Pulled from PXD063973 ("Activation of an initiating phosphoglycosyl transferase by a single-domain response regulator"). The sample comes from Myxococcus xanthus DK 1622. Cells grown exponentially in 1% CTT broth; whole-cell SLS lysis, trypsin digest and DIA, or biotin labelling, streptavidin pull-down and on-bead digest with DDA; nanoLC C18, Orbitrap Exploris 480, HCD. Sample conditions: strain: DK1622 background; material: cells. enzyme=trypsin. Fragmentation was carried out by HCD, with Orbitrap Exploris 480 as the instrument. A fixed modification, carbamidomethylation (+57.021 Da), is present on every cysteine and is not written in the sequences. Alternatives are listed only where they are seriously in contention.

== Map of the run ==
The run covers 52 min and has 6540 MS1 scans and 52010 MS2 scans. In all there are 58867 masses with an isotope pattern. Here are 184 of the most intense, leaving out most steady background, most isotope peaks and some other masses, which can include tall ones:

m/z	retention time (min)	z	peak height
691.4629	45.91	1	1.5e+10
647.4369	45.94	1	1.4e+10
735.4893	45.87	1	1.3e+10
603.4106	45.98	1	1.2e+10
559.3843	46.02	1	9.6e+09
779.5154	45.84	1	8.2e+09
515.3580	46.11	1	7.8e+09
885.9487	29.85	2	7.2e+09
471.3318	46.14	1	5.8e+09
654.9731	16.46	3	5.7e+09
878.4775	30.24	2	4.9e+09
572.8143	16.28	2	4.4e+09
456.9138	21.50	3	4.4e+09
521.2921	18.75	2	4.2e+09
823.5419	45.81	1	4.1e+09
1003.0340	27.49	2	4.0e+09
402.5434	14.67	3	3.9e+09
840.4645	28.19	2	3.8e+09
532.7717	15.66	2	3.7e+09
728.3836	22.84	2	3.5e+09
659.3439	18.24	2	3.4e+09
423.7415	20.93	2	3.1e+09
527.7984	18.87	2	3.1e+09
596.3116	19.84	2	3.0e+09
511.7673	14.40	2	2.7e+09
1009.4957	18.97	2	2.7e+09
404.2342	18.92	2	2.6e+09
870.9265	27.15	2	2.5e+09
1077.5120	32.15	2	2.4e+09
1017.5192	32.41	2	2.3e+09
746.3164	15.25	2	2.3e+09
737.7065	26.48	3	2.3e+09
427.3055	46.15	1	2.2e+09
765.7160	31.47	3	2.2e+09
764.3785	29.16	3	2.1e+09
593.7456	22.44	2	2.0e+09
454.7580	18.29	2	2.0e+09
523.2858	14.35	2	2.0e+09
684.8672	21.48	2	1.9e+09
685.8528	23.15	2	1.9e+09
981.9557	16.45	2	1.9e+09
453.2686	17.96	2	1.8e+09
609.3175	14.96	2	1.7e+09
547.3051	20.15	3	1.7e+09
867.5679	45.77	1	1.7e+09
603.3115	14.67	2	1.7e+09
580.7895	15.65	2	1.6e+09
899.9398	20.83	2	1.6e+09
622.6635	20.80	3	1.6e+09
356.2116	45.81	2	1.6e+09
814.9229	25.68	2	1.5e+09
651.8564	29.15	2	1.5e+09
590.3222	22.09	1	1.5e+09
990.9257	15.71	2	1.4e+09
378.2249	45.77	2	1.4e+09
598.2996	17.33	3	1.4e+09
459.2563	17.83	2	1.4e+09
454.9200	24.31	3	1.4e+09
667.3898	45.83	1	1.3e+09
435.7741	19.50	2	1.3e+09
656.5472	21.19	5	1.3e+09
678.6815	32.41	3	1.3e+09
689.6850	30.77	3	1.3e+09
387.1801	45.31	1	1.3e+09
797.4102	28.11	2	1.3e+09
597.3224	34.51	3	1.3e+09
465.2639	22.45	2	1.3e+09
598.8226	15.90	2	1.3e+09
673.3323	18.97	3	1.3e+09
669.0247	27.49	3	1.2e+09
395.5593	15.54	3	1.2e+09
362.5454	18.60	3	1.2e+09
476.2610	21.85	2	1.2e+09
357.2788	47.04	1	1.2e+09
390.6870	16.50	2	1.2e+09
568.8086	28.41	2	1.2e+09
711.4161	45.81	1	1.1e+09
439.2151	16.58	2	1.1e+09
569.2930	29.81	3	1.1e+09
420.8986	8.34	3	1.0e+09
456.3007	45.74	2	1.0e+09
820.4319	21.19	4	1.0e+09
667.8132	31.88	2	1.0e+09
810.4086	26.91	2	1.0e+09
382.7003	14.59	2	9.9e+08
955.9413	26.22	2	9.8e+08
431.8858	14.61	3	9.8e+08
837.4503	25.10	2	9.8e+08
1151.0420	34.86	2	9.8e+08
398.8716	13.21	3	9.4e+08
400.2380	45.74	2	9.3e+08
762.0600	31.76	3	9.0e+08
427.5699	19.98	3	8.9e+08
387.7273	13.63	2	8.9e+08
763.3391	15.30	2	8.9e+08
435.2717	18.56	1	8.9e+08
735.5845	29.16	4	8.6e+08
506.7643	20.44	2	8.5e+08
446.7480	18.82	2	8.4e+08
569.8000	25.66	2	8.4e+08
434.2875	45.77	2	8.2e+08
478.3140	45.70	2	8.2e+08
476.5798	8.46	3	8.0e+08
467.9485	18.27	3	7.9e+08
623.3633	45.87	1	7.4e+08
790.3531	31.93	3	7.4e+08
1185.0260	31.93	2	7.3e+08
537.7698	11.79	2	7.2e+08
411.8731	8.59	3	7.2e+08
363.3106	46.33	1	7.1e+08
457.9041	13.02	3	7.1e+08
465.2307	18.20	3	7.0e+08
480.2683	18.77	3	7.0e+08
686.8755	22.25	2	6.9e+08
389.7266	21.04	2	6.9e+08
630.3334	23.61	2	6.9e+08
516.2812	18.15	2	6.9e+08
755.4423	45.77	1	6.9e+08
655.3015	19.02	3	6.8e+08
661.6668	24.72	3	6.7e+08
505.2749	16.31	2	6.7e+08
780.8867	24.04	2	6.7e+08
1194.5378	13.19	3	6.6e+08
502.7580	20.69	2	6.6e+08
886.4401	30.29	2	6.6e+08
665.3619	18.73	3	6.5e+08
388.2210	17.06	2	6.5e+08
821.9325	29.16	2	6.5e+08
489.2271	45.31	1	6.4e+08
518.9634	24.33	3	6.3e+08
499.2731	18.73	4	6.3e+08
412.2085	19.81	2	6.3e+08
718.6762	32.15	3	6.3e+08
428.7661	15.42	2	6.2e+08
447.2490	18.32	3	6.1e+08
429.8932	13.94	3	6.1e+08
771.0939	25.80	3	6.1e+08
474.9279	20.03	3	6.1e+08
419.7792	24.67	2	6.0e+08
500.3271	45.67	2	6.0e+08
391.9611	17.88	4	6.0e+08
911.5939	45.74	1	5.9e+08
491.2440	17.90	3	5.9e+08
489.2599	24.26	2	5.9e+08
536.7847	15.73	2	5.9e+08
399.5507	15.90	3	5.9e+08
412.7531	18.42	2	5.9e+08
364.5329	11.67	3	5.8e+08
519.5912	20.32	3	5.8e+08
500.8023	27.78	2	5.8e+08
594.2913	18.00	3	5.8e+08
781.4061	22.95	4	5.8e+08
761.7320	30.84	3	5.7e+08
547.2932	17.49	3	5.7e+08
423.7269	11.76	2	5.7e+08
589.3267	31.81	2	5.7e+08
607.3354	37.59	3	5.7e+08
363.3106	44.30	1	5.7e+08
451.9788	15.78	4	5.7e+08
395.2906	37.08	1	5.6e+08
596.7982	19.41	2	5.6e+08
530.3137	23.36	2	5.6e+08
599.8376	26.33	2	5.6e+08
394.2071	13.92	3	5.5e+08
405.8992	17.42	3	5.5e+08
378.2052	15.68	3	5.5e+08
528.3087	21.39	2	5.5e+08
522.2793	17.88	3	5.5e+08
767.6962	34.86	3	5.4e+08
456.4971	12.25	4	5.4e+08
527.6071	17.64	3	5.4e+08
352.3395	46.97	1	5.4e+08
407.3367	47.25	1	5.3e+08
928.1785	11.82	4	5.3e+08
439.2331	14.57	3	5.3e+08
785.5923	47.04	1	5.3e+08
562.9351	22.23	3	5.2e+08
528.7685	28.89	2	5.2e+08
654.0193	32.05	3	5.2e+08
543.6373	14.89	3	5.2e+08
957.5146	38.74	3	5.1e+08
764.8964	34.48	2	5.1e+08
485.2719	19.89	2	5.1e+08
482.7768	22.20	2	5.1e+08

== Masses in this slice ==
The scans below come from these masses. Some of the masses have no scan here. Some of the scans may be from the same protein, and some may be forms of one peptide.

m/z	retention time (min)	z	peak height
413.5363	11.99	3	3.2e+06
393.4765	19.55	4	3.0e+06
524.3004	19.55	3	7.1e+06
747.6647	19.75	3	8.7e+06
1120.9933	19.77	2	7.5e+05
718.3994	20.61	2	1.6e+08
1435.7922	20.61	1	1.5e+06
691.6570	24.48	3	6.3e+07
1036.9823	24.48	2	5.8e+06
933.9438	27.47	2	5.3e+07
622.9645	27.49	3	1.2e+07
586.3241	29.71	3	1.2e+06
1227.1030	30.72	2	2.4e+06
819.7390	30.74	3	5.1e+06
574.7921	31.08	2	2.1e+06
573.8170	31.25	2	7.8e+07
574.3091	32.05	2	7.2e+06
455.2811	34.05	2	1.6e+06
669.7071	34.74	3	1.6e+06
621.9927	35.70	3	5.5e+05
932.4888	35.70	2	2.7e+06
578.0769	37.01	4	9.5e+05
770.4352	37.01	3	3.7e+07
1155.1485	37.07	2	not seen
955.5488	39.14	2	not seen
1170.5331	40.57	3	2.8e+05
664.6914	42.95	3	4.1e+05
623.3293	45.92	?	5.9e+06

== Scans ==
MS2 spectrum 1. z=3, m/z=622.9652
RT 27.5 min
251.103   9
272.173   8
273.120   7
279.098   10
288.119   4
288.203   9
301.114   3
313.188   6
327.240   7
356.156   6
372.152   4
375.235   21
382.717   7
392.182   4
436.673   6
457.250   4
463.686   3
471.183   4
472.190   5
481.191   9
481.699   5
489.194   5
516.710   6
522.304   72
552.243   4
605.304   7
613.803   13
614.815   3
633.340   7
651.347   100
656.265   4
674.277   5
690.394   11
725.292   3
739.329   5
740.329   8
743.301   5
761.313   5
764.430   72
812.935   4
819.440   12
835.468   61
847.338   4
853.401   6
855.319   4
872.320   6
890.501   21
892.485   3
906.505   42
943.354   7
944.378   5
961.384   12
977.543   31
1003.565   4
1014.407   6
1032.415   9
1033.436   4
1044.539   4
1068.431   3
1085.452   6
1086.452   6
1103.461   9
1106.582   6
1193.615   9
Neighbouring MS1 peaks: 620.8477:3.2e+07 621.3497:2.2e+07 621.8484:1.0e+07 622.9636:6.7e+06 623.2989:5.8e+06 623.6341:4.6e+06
What it could be:
- GQSTGDQSEAAALEFSLR: confident
Protein: carbonic anhydrase (cynT, Q1D328)
Peak labels: {"651.35": "y5", "522.30": "y4", "764.43": "y6", "835.47": "y7", "906.51": "y8", "977.54": "y9", "375.24": "y3", "961.38": "b10", "1032.42": "b11", "1103.46": "b12", "1193.62": "y11", "288.20": "y2", "273.12": "b3", "633.34": "y5-H2O", "382.72": "y6++", "1106.58": "y10", "1086.45": "b12-H2O 13C", "356.16": "b4-H2O", "1014.41": "b11-H2O", "1085.45": "b12-H2O", "743.30": "b8-H2O", "761.31": "b8", "674.28": "b7", "656.27": "b7-H2O", "288.12": "SEA internal", "301.11": "GDQ internal"}

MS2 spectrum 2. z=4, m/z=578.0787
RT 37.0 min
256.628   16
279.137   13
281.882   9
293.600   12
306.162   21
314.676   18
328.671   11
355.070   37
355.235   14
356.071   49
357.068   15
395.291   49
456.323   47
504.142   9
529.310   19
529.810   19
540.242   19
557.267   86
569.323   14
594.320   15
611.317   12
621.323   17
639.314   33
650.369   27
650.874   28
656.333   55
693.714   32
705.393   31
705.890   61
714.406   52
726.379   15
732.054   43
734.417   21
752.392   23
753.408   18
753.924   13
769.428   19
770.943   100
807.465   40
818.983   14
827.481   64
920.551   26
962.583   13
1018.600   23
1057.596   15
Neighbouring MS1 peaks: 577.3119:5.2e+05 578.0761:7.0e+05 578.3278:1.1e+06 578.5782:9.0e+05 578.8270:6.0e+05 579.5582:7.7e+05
What it could be:
- LSQNNVLLQLEHISTYPLVK: probable
Protein: carbonic anhydrase (cynT, Q1D328)
Peak labels: {"770.94": "y13++", "557.27": "b5", "827.48": "y14++", "705.89": "y12-NH3++", "656.33": "b6", "714.41": "y12++", "456.32": "y4", "807.47": "y7", "639.31": "b6-NH3", "705.39": "y12-H2O++", "650.87": "y11++ 13C", "650.37": "y11++", "920.55": "y8", "752.39": "b7-NH3", "529.81": "y9++ 13C", "529.31": "y9++", "769.43": "b7", "540.24": "b5-NH3", "1057.60": "y9", "818.98": "y14-NH3++", "355.24": "LLQ internal"}

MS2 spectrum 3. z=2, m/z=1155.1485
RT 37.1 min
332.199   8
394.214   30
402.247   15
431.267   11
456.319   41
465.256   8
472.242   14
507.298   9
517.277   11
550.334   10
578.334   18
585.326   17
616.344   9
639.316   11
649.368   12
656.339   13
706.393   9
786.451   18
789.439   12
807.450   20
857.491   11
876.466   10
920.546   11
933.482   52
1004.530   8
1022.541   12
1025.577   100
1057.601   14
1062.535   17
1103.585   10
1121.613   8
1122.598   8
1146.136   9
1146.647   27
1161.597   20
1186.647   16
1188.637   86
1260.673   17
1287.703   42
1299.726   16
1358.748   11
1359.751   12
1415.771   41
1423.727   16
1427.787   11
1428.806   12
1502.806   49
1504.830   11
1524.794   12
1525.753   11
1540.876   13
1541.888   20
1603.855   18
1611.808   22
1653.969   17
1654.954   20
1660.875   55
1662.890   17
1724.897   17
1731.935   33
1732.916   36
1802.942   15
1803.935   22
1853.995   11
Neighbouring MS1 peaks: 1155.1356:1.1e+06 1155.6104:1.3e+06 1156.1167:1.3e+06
The same neutral mass as scan 2, in a different charge state and at about the same time. Shared peaks include that scan's b6, y4, y7, y8 and y9.
What it could be:
- LSQNNVLLQLEHISTYPLVK: probable
Protein: carbonic anhydrase (cynT, Q1D328)
Peak labels: {"1502.81": "b13", "456.32": "y4", "1146.65": "precursor-NH3++", "807.45": "y7", "1541.89": "y13 13C", "1653.97": "y14", "1299.73": "y11", "1186.65": "y10", "1057.60": "y9", "1540.88": "y13", "656.34": "b6", "789.44": "y7-H2O", "1427.79": "y12", "1854.00": "b16", "920.55": "y8", "639.32": "b6-NH3", "1146.14": "precursor-H2O++"}
Further peaks fit a co-eluting peptide: FVFLAAGTSGAVYPAAGIVDQVR (2+, m/z 1155.12): b3 394.21, y3 402.25, b4 507.30, y4 517.28, b5 578.33, y5 616.34, b6 649.37, b7 706.39, y7 786.45, y10 1025.58, y11 1188.64, y12 1287.70, y13 1358.75, y14 1415.77, y16 1603.86, y17 1660.88, y19 1802.94

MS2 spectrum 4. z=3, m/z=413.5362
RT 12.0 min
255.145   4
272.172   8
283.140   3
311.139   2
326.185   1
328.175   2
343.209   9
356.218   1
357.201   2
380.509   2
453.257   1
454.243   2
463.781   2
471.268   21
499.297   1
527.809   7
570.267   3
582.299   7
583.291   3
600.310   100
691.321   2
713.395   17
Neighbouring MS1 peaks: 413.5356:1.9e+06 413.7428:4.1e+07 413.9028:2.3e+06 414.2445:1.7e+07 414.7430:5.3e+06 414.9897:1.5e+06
What it could be:
- VPDVHGEAQMR: possible
Protein: Polyketide synthase type I (MXAN_4301, Q1D4E7), if the peptide is right
Peak labels: {"570.27": "y10++", "691.32": "y6"}
Further peaks fit a co-eluting peptide: LIEQAPR (2+, m/z 413.74): y2 272.17, y3 343.21, b3 356.22, y4 471.27, y5 600.31, y6 713.40

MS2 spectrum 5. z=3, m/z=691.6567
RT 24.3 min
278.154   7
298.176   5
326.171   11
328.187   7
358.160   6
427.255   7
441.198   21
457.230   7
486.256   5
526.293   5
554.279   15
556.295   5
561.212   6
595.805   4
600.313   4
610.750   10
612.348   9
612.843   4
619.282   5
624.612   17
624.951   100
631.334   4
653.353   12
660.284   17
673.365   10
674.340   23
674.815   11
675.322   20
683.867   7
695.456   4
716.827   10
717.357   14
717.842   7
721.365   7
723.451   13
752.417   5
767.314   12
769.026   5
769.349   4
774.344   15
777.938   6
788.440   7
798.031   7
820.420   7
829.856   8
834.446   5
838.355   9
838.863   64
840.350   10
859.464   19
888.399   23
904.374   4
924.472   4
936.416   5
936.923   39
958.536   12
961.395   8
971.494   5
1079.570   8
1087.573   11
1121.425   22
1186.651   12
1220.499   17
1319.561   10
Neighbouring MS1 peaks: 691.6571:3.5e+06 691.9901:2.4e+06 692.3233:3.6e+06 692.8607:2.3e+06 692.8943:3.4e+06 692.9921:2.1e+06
What it could be:
- SLPVEDIVVCGHSNCGAMK: confident
Protein: carbonic anhydrase (cynT, Q1D328)
Peak labels: {"624.95": "y17+++", "838.86": "y15++", "936.92": "y17++", "888.40": "y16++", "1121.43": "y10", "441.20": "PVED internal", "1220.50": "y11", "660.28": "y12++", "774.34": "y14++", "554.28": "PVEDI internal", "653.35": "PVEDIV internal", "767.31": "y7", "326.17": "PVE internal", "610.75": "y11++", "716.83": "y13++", "1319.56": "y12", "829.86": "y15-H2O++", "961.40": "y9", "328.19": "DIV internal", "427.26": "DIVV internal", "457.23": "VEDI internal", "278.15": "y2", "358.16": "EDI internal", "561.21": "y10++", "298.18": "b3", "904.37": "y8"}

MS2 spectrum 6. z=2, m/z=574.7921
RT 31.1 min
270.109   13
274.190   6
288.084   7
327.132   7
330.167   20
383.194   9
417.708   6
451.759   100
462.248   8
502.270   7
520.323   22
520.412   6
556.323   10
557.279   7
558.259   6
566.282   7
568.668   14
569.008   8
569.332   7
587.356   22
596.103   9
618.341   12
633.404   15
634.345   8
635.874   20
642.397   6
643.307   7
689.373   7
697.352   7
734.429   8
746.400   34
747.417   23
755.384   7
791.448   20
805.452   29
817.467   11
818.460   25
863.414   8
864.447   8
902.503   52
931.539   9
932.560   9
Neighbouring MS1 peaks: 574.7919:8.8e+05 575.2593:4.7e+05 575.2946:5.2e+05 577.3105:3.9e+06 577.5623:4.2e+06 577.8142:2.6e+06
What it could be:
- MDPGDLFVVR: confident
Protein: carbonic anhydrase (cynT, Q1D328)
Peak labels: {"451.76": "y8++", "902.50": "y8", "805.45": "y7", "520.32": "y4", "633.40": "y5", "270.11": "DPG internal", "383.19": "PGDL internal", "566.28": "precursor-NH3++", "274.19": "y2"}

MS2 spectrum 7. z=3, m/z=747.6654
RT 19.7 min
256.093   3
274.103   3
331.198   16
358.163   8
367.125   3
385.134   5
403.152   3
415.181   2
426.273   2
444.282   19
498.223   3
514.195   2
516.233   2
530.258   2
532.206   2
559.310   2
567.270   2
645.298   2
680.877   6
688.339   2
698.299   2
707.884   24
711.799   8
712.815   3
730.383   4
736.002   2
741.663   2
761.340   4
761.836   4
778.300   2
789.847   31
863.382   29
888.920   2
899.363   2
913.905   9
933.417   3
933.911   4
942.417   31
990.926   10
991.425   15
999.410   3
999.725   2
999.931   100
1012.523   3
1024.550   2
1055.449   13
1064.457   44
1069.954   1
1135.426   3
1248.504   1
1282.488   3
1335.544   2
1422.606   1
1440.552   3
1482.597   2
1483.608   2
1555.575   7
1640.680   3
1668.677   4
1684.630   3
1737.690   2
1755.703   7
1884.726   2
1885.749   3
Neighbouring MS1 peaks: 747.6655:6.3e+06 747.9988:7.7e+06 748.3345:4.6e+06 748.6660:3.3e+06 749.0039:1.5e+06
What it could be:
- IEDGTFGVCERCEEDISPK: confident
Protein: RNA polymerase-binding protein DksA (MXAN_3200, Q1D7H2)
Peak labels: {"999.93": "y17++", "1064.46": "y18++", "789.85": "y13++", "942.42": "y16++", "863.38": "y14++", "444.28": "y4", "331.20": "y3", "991.43": "y17-NH3++", "1055.45": "y18-H2O++", "990.93": "y17-H2O++", "913.91": "y15++", "711.80": "y11++", "358.16": "b3", "761.84": "y12++ 13C", "761.34": "y12++", "933.91": "y16-NH3++", "933.42": "y16-H2O++", "498.22": "b5-H2O", "999.41": "b17++", "256.09": "DGT-H2O internal", "274.10": "DGT internal", "559.31": "y5", "899.36": "b15++", "741.66": "precursor-H2O+++", "688.34": "y6", "567.27": "y9++", "415.18": "b4", "516.23": "b5", "645.30": "b6-H2O", "426.27": "y4-H2O", "1422.61": "y11"}

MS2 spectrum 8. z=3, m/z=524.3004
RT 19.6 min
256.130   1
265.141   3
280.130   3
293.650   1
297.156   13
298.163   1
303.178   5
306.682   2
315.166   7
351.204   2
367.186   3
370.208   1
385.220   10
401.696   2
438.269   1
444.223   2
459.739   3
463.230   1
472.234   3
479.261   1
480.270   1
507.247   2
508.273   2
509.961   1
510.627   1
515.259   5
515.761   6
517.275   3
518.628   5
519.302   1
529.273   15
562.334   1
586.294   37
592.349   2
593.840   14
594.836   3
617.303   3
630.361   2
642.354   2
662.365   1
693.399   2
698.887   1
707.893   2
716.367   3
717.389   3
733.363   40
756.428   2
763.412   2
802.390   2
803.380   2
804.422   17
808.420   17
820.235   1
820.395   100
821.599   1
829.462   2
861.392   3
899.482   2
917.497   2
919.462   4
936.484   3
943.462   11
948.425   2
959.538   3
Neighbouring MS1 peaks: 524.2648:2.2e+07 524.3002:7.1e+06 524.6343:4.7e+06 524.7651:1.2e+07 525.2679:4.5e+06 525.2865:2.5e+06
What it could be:
- RLDARPVTTLCIR: probable
Protein: RNA polymerase-binding protein DksA (MXAN_3200, Q1D7H2)
Peak labels: {"593.84": "y10++", "385.22": "b3", "518.63": "precursor-NH3+++", "959.54": "y8", "642.35": "b11++", "306.68": "b5++", "707.89": "y12++", "763.41": "y6", "698.89": "b12++", "562.33": "b10++", "662.37": "y5", "480.27": "y8++"}
Further peaks fit a co-eluting peptide: NLSFGPEGAR (2+, m/z 524.26): y3 303.18, b3 315.17, y5 529.27, y6 586.29, y7 733.36, y8 820.40

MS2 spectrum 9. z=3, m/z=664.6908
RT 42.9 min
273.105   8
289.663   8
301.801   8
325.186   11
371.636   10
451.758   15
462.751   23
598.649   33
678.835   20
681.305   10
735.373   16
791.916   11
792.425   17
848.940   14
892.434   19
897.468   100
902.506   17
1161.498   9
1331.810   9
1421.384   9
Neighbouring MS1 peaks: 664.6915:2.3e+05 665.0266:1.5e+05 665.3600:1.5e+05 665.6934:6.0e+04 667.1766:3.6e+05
What it could be:
- VVPNLLVSMDPGDLFVVR + a sodium ion in place of a proton (+21.982 Da) (site open): possible
Protein: carbonic anhydrase (cynT, Q1D328), if the peptide is right
Peak labels: {"897.47": "y16++", "598.65": "y16+++", "678.84": "y12++", "902.51": "y8", "735.37": "y13++", "451.76": "y8++", "848.94": "y15++", "791.92": "y14++", "325.19": "PNL internal"}

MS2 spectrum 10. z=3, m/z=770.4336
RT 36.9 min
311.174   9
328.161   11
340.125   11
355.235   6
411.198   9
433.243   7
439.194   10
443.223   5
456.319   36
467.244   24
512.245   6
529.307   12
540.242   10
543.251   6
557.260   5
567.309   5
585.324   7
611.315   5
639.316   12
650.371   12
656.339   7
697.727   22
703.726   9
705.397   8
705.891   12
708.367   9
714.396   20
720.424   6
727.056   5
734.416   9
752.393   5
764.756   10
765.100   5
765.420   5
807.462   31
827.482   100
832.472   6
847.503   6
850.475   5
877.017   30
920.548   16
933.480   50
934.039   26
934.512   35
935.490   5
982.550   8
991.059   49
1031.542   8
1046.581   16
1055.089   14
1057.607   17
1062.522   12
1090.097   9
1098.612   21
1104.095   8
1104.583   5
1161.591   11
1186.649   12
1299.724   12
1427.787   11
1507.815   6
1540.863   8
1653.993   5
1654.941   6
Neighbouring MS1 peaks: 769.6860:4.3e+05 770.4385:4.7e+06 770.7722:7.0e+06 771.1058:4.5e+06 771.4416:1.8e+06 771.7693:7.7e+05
The same neutral mass as scan 3, in a different charge state and at about the same time. Shared peaks include that scan's y4, y7, y8, y9, y10, y11, y12 and y13.
What it could be:
- LSQNNVLLQLEHISTYPLVK: confident
Protein: carbonic anhydrase (cynT, Q1D328)
Peak labels: {"827.48": "y14++", "991.06": "y17++", "456.32": "y4", "807.46": "y7", "877.02": "y15++", "934.04": "y16++", "1098.61": "y19++", "714.40": "y12++", "1057.61": "y9", "1046.58": "y18-NH3++", "920.55": "y8", "1055.09": "y18++", "1299.72": "y11", "639.32": "b6-NH3", "529.31": "y9++", "705.89": "y12-NH3++", "1186.65": "y10", "650.37": "y11++", "328.16": "NNV internal", "1427.79": "y12", "764.76": "precursor-NH3+++", "540.24": "b5-NH3", "703.73": "y18+++", "1090.10": "y19-NH3++", "311.17": "b3-H2O", "705.40": "y12-H2O++", "982.55": "y17-NH3++", "1540.86": "y13", "656.34": "b6", "355.24": "LLQ internal", "720.42": "y6", "752.39": "b7-NH3", "557.26": "b5", "443.22": "b4"}

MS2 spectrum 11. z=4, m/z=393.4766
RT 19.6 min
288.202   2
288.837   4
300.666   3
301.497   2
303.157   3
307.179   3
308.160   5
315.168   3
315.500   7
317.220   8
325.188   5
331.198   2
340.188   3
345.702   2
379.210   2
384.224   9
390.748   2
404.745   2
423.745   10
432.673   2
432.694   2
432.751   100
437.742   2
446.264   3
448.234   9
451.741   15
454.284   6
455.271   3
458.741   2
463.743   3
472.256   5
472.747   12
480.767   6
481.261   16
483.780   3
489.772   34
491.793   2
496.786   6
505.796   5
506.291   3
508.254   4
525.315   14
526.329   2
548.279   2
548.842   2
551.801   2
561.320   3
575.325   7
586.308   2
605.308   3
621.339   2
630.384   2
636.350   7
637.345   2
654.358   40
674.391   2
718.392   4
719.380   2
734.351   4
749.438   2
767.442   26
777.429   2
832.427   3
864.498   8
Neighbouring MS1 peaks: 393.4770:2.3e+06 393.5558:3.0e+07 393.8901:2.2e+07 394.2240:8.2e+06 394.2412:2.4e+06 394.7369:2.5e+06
What it could be:
- RLDARPVTTLCIR: probable
Protein: RNA polymerase-binding protein DksA (MXAN_3200, Q1D7H2)
Peak labels: {"448.23": "y3", "496.79": "b9-H2O++", "505.80": "b9++", "446.26": "b8-H2O++", "455.27": "b8++", "561.32": "y4", "404.75": "b7++", "288.20": "y2"}
Further peaks fit a co-eluting peptide: SLNPLEAHGLK (3+, m/z 393.56): b3 315.17, y3 317.22, y5 525.32, y6 654.36, y7 767.44, y8 864.50

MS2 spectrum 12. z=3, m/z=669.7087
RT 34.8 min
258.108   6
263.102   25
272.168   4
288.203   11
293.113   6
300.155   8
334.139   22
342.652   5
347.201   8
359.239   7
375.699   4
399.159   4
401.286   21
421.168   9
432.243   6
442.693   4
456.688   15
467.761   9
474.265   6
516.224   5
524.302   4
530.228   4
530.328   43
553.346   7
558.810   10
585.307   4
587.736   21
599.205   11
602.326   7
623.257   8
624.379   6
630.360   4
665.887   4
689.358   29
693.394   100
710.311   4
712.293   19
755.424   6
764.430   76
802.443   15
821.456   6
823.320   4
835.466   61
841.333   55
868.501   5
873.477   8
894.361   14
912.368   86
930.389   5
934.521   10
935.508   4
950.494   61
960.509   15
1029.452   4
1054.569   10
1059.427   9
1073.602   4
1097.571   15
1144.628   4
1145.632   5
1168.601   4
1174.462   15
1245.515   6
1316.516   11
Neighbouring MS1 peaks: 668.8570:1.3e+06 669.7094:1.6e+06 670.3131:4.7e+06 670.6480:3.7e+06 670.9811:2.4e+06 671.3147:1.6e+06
What it could be:
- TPAPVHFLALSALSQDALR: confident
Protein: Polyketide synthase type I (MXAN_4301, Q1D4E7)
Peak labels: {"689.36": "y6", "802.44": "y7", "960.51": "y9", "288.20": "y2", "558.81": "b11-H2O++", "934.52": "b9", "467.76": "b9++", "873.48": "y8", "602.33": "y5", "359.24": "y3", "432.24": "b8++", "474.27": "y4", "1145.63": "y11 13C", "375.70": "b7++", "1144.63": "y11", "524.30": "b10++", "1073.60": "y10", "585.31": "b6-H2O"}
Further peaks fit a co-eluting peptide: GLIGEIMAPAIPR (2+, m/z 669.39): y5 553.35, y6 624.38, y7 755.42, y8 868.50, y10 1054.57

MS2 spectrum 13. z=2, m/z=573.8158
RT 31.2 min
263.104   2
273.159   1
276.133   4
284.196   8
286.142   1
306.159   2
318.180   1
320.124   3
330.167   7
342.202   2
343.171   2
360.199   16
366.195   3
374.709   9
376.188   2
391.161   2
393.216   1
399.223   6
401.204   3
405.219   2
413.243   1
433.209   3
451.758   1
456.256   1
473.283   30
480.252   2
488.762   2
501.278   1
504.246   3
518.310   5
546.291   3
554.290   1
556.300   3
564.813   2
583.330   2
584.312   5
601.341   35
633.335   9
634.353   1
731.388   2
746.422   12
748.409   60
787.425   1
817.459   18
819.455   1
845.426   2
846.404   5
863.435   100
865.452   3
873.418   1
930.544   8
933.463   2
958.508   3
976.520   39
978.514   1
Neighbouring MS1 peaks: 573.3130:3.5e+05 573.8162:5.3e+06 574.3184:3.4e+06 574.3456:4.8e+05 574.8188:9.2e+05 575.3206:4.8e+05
What it could be:
- GLLDFQLNAR: confident
Protein: carbonic anhydrase (cynT, Q1D328)
Peak labels: {"863.44": "y7", "748.41": "y6", "976.52": "y8", "601.34": "y5", "473.28": "y4", "360.20": "y3", "374.71": "y6++", "284.20": "b3", "399.22": "b4", "846.40": "y7-NH3", "584.31": "y5-NH3", "276.13": "FQ internal", "958.51": "y8-H2O", "546.29": "b5", "366.20": "y6-NH3++", "504.25": "LDFQ internal", "488.76": "y8++", "731.39": "y6-NH3", "564.81": "precursor-H2O++", "342.20": "LLD internal", "845.43": "y7-H2O", "391.16": "DFQ internal", "343.17": "y3-NH3", "263.10": "DF internal", "376.19": "LDF internal", "480.25": "y8-NH3++", "456.26": "y4-NH3"}

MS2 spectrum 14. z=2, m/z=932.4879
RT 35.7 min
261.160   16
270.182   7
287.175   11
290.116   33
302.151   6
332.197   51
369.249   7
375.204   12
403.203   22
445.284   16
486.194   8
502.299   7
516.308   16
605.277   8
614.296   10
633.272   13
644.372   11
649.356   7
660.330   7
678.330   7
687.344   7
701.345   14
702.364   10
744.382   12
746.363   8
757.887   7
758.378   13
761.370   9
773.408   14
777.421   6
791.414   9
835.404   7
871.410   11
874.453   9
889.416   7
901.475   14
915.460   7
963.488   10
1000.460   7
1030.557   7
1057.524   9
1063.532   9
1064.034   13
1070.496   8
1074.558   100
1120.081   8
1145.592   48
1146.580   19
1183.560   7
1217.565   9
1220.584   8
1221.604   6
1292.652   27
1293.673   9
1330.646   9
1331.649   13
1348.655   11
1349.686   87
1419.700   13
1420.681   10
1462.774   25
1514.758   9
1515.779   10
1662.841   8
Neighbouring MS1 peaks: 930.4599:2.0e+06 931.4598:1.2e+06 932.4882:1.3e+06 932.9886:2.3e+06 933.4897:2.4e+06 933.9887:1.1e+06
What it could be:
- FALLAQEQKPDCLFIA: confident
Protein: carbonic anhydrase (cynT, Q1D328)
Peak labels: {"332.20": "b3", "445.28": "b4", "516.31": "b5", "701.35": "b12++", "773.41": "b7", "901.48": "b8", "1419.70": "y12", "1331.65": "y11-NH3", "633.27": "PDCLF internal", "758.38": "y13-NH3++", "1348.66": "y11", "644.37": "b6", "1515.78": "y13-NH3", "963.49": "y8", "1514.76": "b13", "1330.65": "y11-H2O", "1220.58": "y10", "757.89": "b13++", "835.40": "y7", "369.25": "ALLA internal"}

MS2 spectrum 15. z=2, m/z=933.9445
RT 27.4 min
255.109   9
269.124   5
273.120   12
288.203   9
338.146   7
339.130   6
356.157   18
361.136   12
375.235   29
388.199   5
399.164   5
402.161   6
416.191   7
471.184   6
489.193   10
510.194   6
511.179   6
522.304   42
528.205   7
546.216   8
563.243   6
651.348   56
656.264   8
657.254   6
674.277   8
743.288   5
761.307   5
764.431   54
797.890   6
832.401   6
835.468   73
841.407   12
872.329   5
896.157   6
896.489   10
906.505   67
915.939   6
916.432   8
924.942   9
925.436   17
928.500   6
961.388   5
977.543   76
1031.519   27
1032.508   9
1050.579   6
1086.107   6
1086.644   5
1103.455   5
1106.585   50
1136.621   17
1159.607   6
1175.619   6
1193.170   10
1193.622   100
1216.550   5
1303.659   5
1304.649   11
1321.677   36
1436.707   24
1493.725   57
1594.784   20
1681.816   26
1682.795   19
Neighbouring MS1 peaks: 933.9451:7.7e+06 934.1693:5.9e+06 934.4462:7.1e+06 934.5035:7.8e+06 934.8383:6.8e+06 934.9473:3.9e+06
The same neutral mass as scan 1, at another charge and at about the same time. Recurring here: that scan's y4, y5, y6, y7, y8, y9, y10 and y11.
What it could be:
- GQSTGDQSEAAALEFSLR: confident
Protein: carbonic anhydrase (cynT, Q1D328)
Peak labels: {"1193.62": "y11", "977.54": "y9", "835.47": "y7", "906.51": "y8", "1493.73": "y14", "651.35": "y5", "764.43": "y6", "1106.59": "y10", "522.30": "y4", "1321.68": "y12", "375.24": "y3", "1681.82": "y16", "1436.71": "y13", "1594.78": "y15", "356.16": "b4-H2O", "925.44": "precursor-NH3++", "273.12": "b3", "361.14": "STGD internal", "841.41": "y16++", "1304.65": "y12-NH3", "924.94": "precursor-H2O++", "288.20": "y2", "255.11": "b3-H2O", "656.26": "b7-H2O", "674.28": "b7", "546.22": "b6", "528.21": "b6-H2O", "832.40": "y16-H2O++", "657.25": "b7-NH3", "797.89": "y15++", "402.16": "TGDQ internal", "761.31": "b8", "1303.66": "y12-H2O", "961.39": "b10", "1103.46": "b12", "1216.55": "b13"}

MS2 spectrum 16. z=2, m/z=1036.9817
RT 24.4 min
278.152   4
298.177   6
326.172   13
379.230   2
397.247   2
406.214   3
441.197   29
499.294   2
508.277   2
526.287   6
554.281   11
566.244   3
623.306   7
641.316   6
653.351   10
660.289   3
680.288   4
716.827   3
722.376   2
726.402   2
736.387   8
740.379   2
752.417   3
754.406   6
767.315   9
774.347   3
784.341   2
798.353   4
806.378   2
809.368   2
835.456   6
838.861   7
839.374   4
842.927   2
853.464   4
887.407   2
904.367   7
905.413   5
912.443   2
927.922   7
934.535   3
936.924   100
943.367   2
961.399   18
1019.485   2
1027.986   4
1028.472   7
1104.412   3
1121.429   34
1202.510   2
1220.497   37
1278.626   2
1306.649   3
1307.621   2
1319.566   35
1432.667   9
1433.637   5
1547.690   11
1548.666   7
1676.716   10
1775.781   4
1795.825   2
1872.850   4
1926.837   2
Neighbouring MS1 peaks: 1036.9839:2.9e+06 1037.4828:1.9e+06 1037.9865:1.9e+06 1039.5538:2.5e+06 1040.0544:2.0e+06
Same neutral mass as scan 5, in a different charge state and at about the same time. Recurring here: scan 5's y10, y11, y12, y12++, y13++, y14++, y15++ and y17++.
What it could be:
- SLPVEDIVVCGHSNCGAMK: confident
Protein: carbonic anhydrase (cynT, Q1D328)
Peak labels: {"936.92": "y17++", "1220.50": "y11", "1319.57": "y12", "1121.43": "y10", "441.20": "PVED internal", "961.40": "y9", "326.17": "PVE internal", "554.28": "PVEDI internal", "1547.69": "y14", "653.35": "PVEDIV internal", "1676.72": "y15", "767.32": "y7", "1432.67": "y13", "736.39": "b7-H2O", "1028.47": "precursor-NH3++", "927.92": "y17-H2O++", "838.86": "y15++", "623.31": "b6-H2O", "904.37": "y8", "835.46": "b8-H2O", "526.29": "b5", "298.18": "b3", "641.32": "b6", "754.41": "b7", "1872.85": "y17", "278.15": "y2", "680.29": "y6", "1775.78": "y16", "853.46": "b8", "1027.99": "precursor-H2O++", "774.35": "y14++", "1306.65": "b12", "716.83": "y13++", "934.54": "b9-H2O", "566.24": "y5", "406.21": "y4", "660.29": "y12++", "1104.41": "y10-NH3", "397.25": "b4", "379.23": "b4-H2O", "1926.84": "b18", "508.28": "b5-H2O", "1202.51": "y11-H2O", "726.40": "a7", "1795.83": "b17"}

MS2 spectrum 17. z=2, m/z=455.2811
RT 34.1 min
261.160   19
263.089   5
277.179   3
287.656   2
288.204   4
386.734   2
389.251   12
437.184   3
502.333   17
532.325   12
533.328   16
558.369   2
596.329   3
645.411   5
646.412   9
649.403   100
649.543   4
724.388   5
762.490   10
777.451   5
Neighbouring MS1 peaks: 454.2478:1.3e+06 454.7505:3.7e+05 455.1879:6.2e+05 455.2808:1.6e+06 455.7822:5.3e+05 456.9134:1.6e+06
What it could be:
- FIFITLR: confident
Protein: Outer membrane protein assembly factor BamA (MXAN_4728, Q1D383)
Peak labels: {"649.40": "y5", "261.16": "b2", "502.33": "y4", "389.25": "y3", "762.49": "y6", "288.20": "y2"}

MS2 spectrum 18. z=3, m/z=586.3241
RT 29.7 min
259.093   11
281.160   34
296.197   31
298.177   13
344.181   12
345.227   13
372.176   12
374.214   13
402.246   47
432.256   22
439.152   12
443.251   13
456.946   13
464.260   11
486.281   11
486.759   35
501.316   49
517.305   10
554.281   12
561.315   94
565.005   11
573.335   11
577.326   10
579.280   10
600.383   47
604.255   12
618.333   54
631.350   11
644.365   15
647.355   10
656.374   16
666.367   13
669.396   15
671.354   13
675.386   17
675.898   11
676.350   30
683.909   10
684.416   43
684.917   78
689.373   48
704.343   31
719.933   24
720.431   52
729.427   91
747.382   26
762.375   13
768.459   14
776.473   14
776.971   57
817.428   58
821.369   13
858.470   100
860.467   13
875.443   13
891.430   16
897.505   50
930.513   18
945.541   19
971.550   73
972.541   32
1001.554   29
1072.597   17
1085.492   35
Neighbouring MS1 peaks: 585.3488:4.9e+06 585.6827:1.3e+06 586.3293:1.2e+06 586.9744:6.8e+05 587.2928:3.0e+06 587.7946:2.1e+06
What it could be:
- KAGLIEGVELADPAAFR: probable
Protein: Polyketide synthase type I (MXAN_4301, Q1D4E7)
Peak labels: {"561.32": "y5", "897.51": "b9", "281.16": "y5++", "676.35": "y6", "747.38": "y7", "669.40": "b7", "768.46": "b8", "860.47": "y8", "298.18": "b6-NH3++", "464.26": "y4", "647.36": "b13++"}
Further peaks fit a co-eluting peptide: VTLEEVVGAVR (2+, m/z 586.34): y3 345.23, y4 402.25, b4 443.25, y5 501.32, y6 600.38, y7 729.43, y8 858.47, y9 971.55, y10 1072.60

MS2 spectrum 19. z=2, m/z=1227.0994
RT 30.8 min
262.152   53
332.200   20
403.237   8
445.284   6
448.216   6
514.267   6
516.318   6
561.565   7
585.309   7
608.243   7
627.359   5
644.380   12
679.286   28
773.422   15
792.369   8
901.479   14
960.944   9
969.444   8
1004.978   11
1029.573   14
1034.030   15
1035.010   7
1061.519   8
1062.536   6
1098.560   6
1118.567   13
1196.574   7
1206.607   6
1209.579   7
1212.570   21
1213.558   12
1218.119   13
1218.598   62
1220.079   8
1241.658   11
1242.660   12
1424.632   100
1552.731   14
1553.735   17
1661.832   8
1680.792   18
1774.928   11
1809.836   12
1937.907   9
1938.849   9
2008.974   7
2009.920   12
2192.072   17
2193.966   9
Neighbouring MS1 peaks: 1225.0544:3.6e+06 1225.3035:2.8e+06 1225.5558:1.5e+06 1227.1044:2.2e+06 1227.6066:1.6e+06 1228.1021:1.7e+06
Relative to scan 14, the neutral mass is about 589.22 Da heavier. Shared peaks include scan 14's b3, b4, b5, b6, b7 and b8. Moved by the same mass: that scan's y7 to 1424.63 (y12 here), y8 to 1552.73 (y13 here), y10 to 1809.84 (y15 here), y11 to 1937.91 (y16 here).
What it could be:
- FALLAQEQKPDCLFIACADSR: confident
Protein: carbonic anhydrase (cynT, Q1D328)
Peak labels: {"1424.63": "y12", "1218.60": "precursor-NH3++", "262.15": "y2", "679.29": "y6", "1212.57": "y10", "332.20": "b3", "1680.79": "y14", "1553.74": "y13 13C", "2192.07": "b19", "773.42": "b7", "1029.57": "b9", "901.48": "b8", "1552.73": "y13", "1218.12": "precursor-H2O++", "644.38": "b6", "1809.84": "y15", "1242.66": "b11 13C", "1241.66": "b11", "1004.98": "y17++", "1774.93": "b15", "960.94": "y16-NH3++", "1937.91": "y16", "969.44": "y16++", "1061.52": "y18++", "1661.83": "b14", "792.37": "y7", "608.24": "y5", "445.28": "b4", "448.22": "y4", "514.27": "QEQK internal", "516.32": "b5", "627.36": "b6-NH3"}

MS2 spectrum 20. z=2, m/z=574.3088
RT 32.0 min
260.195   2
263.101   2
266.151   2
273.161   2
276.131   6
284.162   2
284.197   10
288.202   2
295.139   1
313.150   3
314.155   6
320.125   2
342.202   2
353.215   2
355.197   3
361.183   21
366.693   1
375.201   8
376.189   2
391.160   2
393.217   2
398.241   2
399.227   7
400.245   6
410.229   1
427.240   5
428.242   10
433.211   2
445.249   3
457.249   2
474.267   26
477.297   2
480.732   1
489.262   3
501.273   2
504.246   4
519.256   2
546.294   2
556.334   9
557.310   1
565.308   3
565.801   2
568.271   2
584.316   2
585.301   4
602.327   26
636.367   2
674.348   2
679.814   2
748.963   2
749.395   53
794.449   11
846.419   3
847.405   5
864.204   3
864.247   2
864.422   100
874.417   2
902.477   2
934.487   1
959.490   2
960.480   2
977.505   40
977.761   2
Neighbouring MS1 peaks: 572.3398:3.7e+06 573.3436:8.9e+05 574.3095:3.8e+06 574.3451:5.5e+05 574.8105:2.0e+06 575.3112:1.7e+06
Relative to scan 13, the neutral mass is about 0.99 Da heavier. The peaks in common include scan 13's b3, b4 and b5. Moved by the same mass, divided by the ion's charge: that scan's y3 to 361.18, y4 to 474.27, y5 to 602.33, y6 to 749.40, y6++ to 375.20.
What it could be:
- GLLDFQLN[Deamidated]AR: probable
Protein: carbonic anhydrase (cynT, Q1D328)
Peak labels: {"864.42": "y7", "749.40": "y6", "977.51": "y8", "602.33": "y5", "474.27": "y4", "361.18": "y3", "284.20": "b3", "375.20": "y6++", "399.23": "b4", "585.30": "y5-NH3", "504.25": "LDFQ internal", "565.31": "precursor-H2O++", "489.26": "y8++", "846.42": "y7-H2O", "376.19": "LDF internal", "391.16": "DFQ internal", "546.29": "b5", "342.20": "LLD internal", "959.49": "y8-H2O", "674.35": "b6", "565.80": "precursor-NH3++", "960.48": "y8-NH3", "263.10": "DF internal"}

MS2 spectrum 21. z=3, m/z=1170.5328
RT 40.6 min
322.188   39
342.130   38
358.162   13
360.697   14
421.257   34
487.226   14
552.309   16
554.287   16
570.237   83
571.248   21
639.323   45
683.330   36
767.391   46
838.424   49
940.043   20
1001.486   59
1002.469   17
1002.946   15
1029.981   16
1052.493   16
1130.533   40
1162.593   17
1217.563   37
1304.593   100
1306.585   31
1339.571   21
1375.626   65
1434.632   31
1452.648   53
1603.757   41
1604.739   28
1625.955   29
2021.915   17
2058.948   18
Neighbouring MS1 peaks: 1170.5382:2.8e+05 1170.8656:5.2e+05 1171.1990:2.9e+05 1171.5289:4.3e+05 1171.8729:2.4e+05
What it could be:
- TLVEESSFDTDDLPDEIDLASSEYAQSMVFR: probable
Protein: RNA polymerase-binding protein DksA (MXAN_3200, Q1D7H2)
Peak labels: {"1304.59": "y11", "570.24": "PDEID internal", "1375.63": "y12", "1001.49": "y8", "1452.65": "b13", "838.42": "y7", "767.39": "y6", "639.32": "y5", "1603.76": "y14", "1130.53": "y9", "322.19": "y2", "342.13": "PDE internal", "1217.56": "y10", "421.26": "y3", "1434.63": "b13-H2O", "1339.57": "b12", "554.29": "b5-H2O", "358.16": "VEE internal"}

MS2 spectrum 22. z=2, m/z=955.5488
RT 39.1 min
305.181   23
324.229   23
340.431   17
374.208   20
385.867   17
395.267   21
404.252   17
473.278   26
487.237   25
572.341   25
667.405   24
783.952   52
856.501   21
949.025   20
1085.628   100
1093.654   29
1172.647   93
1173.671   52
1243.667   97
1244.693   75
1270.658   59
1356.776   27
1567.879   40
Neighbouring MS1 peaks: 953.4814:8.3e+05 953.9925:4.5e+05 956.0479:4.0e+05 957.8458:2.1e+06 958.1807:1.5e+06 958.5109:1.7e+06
What it could be:
- TLEPLLASPVTAAELVTGK: probable
Protein: ABC transporter, permease protein (MXAN_5583, Q1D0V1)
Peak labels: {"1085.63": "y11", "1243.67": "y13", "1172.65": "y12", "783.95": "y16++", "1356.78": "y14", "667.41": "b6", "324.23": "PLL internal", "305.18": "y3", "395.27": "PLLA internal", "404.25": "y4"}

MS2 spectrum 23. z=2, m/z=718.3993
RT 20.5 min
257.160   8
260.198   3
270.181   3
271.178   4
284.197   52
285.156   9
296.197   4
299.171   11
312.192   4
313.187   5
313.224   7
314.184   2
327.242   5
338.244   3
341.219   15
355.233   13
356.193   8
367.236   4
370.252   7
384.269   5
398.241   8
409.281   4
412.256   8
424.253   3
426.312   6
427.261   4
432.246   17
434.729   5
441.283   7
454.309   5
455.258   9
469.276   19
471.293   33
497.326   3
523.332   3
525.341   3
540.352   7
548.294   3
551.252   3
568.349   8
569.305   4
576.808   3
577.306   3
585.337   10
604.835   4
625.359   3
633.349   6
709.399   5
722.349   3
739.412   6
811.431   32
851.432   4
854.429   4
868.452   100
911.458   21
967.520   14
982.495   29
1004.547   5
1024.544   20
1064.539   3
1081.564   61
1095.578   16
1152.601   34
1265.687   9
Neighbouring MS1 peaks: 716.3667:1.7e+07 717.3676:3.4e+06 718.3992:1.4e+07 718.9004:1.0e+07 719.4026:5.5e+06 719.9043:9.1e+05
What it could be:
- AVLAGGVGPENPNLK: confident
Protein: carbonic anhydrase (cynT, Q1D328)
Peak labels: {"868.45": "y8", "1081.56": "y11", "284.20": "b3", "1152.60": "y12", "471.29": "y4", "811.43": "y7", "1024.54": "y10", "469.28": "b6", "341.22": "VLAG internal", "967.52": "y9", "355.23": "b4", "299.17": "LAGG internal", "585.34": "y5", "1265.69": "y13", "285.16": "AGGV internal", "568.35": "b7", "412.26": "b5", "540.35": "a7", "441.28": "a6", "633.35": "y13++", "327.24": "a4", "434.73": "y8++", "709.40": "precursor-H2O++", "851.43": "y8-NH3", "260.20": "y2", "1064.54": "y11-NH3", "577.31": "y12++ 13C", "576.81": "y12++"}

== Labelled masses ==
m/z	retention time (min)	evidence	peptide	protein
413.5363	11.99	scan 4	VPDVHGEAQMR (uncertain)	Polyketide synthase type I (Q1D4E7), if the peptide is right
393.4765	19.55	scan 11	RLDARPVTTLCIR	RNA polymerase-binding protein DksA (Q1D7H2)
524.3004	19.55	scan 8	RLDARPVTTLCIR	RNA polymerase-binding protein DksA (Q1D7H2)
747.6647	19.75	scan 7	IEDGTFGVCERCEEDISPK	RNA polymerase-binding protein DksA (Q1D7H2)
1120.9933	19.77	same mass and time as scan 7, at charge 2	IEDGTFGVCERCEEDISPK	RNA polymerase-binding protein DksA (Q1D7H2)
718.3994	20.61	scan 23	AVLAGGVGPENPNLK	cynT
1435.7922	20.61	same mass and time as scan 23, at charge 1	AVLAGGVGPENPNLK	cynT
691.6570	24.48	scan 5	SLPVEDIVVCGHSNCGAMK	cynT
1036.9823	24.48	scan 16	SLPVEDIVVCGHSNCGAMK	cynT
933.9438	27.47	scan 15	GQSTGDQSEAAALEFSLR	cynT
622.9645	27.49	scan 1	GQSTGDQSEAAALEFSLR	cynT
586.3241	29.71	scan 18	KAGLIEGVELADPAAFR	Polyketide synthase type I (Q1D4E7)
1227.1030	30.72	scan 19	FALLAQEQKPDCLFIACADSR	cynT
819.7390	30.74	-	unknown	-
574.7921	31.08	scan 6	MDPGDLFVVR	cynT
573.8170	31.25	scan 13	GLLDFQLNAR	cynT
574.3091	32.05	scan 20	GLLDFQLN[Deamidated]AR	cynT
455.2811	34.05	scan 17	FIFITLR	Outer membrane protein assembly factor BamA (Q1D383)
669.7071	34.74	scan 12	TPAPVHFLALSALSQDALR	Polyketide synthase type I (Q1D4E7)
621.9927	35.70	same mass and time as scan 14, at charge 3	FALLAQEQKPDCLFIA	cynT
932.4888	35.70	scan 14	FALLAQEQKPDCLFIA	cynT
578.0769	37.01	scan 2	LSQNNVLLQLEHISTYPLVK	cynT
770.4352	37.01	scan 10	LSQNNVLLQLEHISTYPLVK	cynT
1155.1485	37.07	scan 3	LSQNNVLLQLEHISTYPLVK	cynT
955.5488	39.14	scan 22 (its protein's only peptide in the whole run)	TLEPLLASPVTAAELVTGK	ABC transporter, permease protein (Q1D0V1) (rests on one peptide)
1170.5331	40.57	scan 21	TLVEESSFDTDDLPDEIDLASSEYAQSMVFR	RNA polymerase-binding protein DksA (Q1D7H2)
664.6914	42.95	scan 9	VVPNLLVSMDPGDLFVVR and a sodium ion in place of a proton (+21.982 Da), position not fixed by the fragments (only a guess)	cynT, if the peptide is right
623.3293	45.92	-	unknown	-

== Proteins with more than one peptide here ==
- Scans 1, 2, 3, 5, 6, 10, 13, 14, 15, 16, 19, 20 and 23: 8 peptides of carbonic anhydrase (cynT, Q1D328). These scans cover residues 7-16, 23-43, 52-61, 74-125 and 154-173 of its 246 residues. Scan 9 may belong here too.
- Scans 7, 8, 11 and 21: 3 peptides of RNA polymerase-binding protein DksA (MXAN_3200, Q1D7H2). These scans cover residues 27-57 and 76-107 of its 120 residues.
- Scans 12 and 18: 2 peptides of Polyketide synthase type I (MXAN_4301, Q1D4E7). These scans cover residues 88-104 and 460-478 of its 761 residues. Scan 4 may belong here too.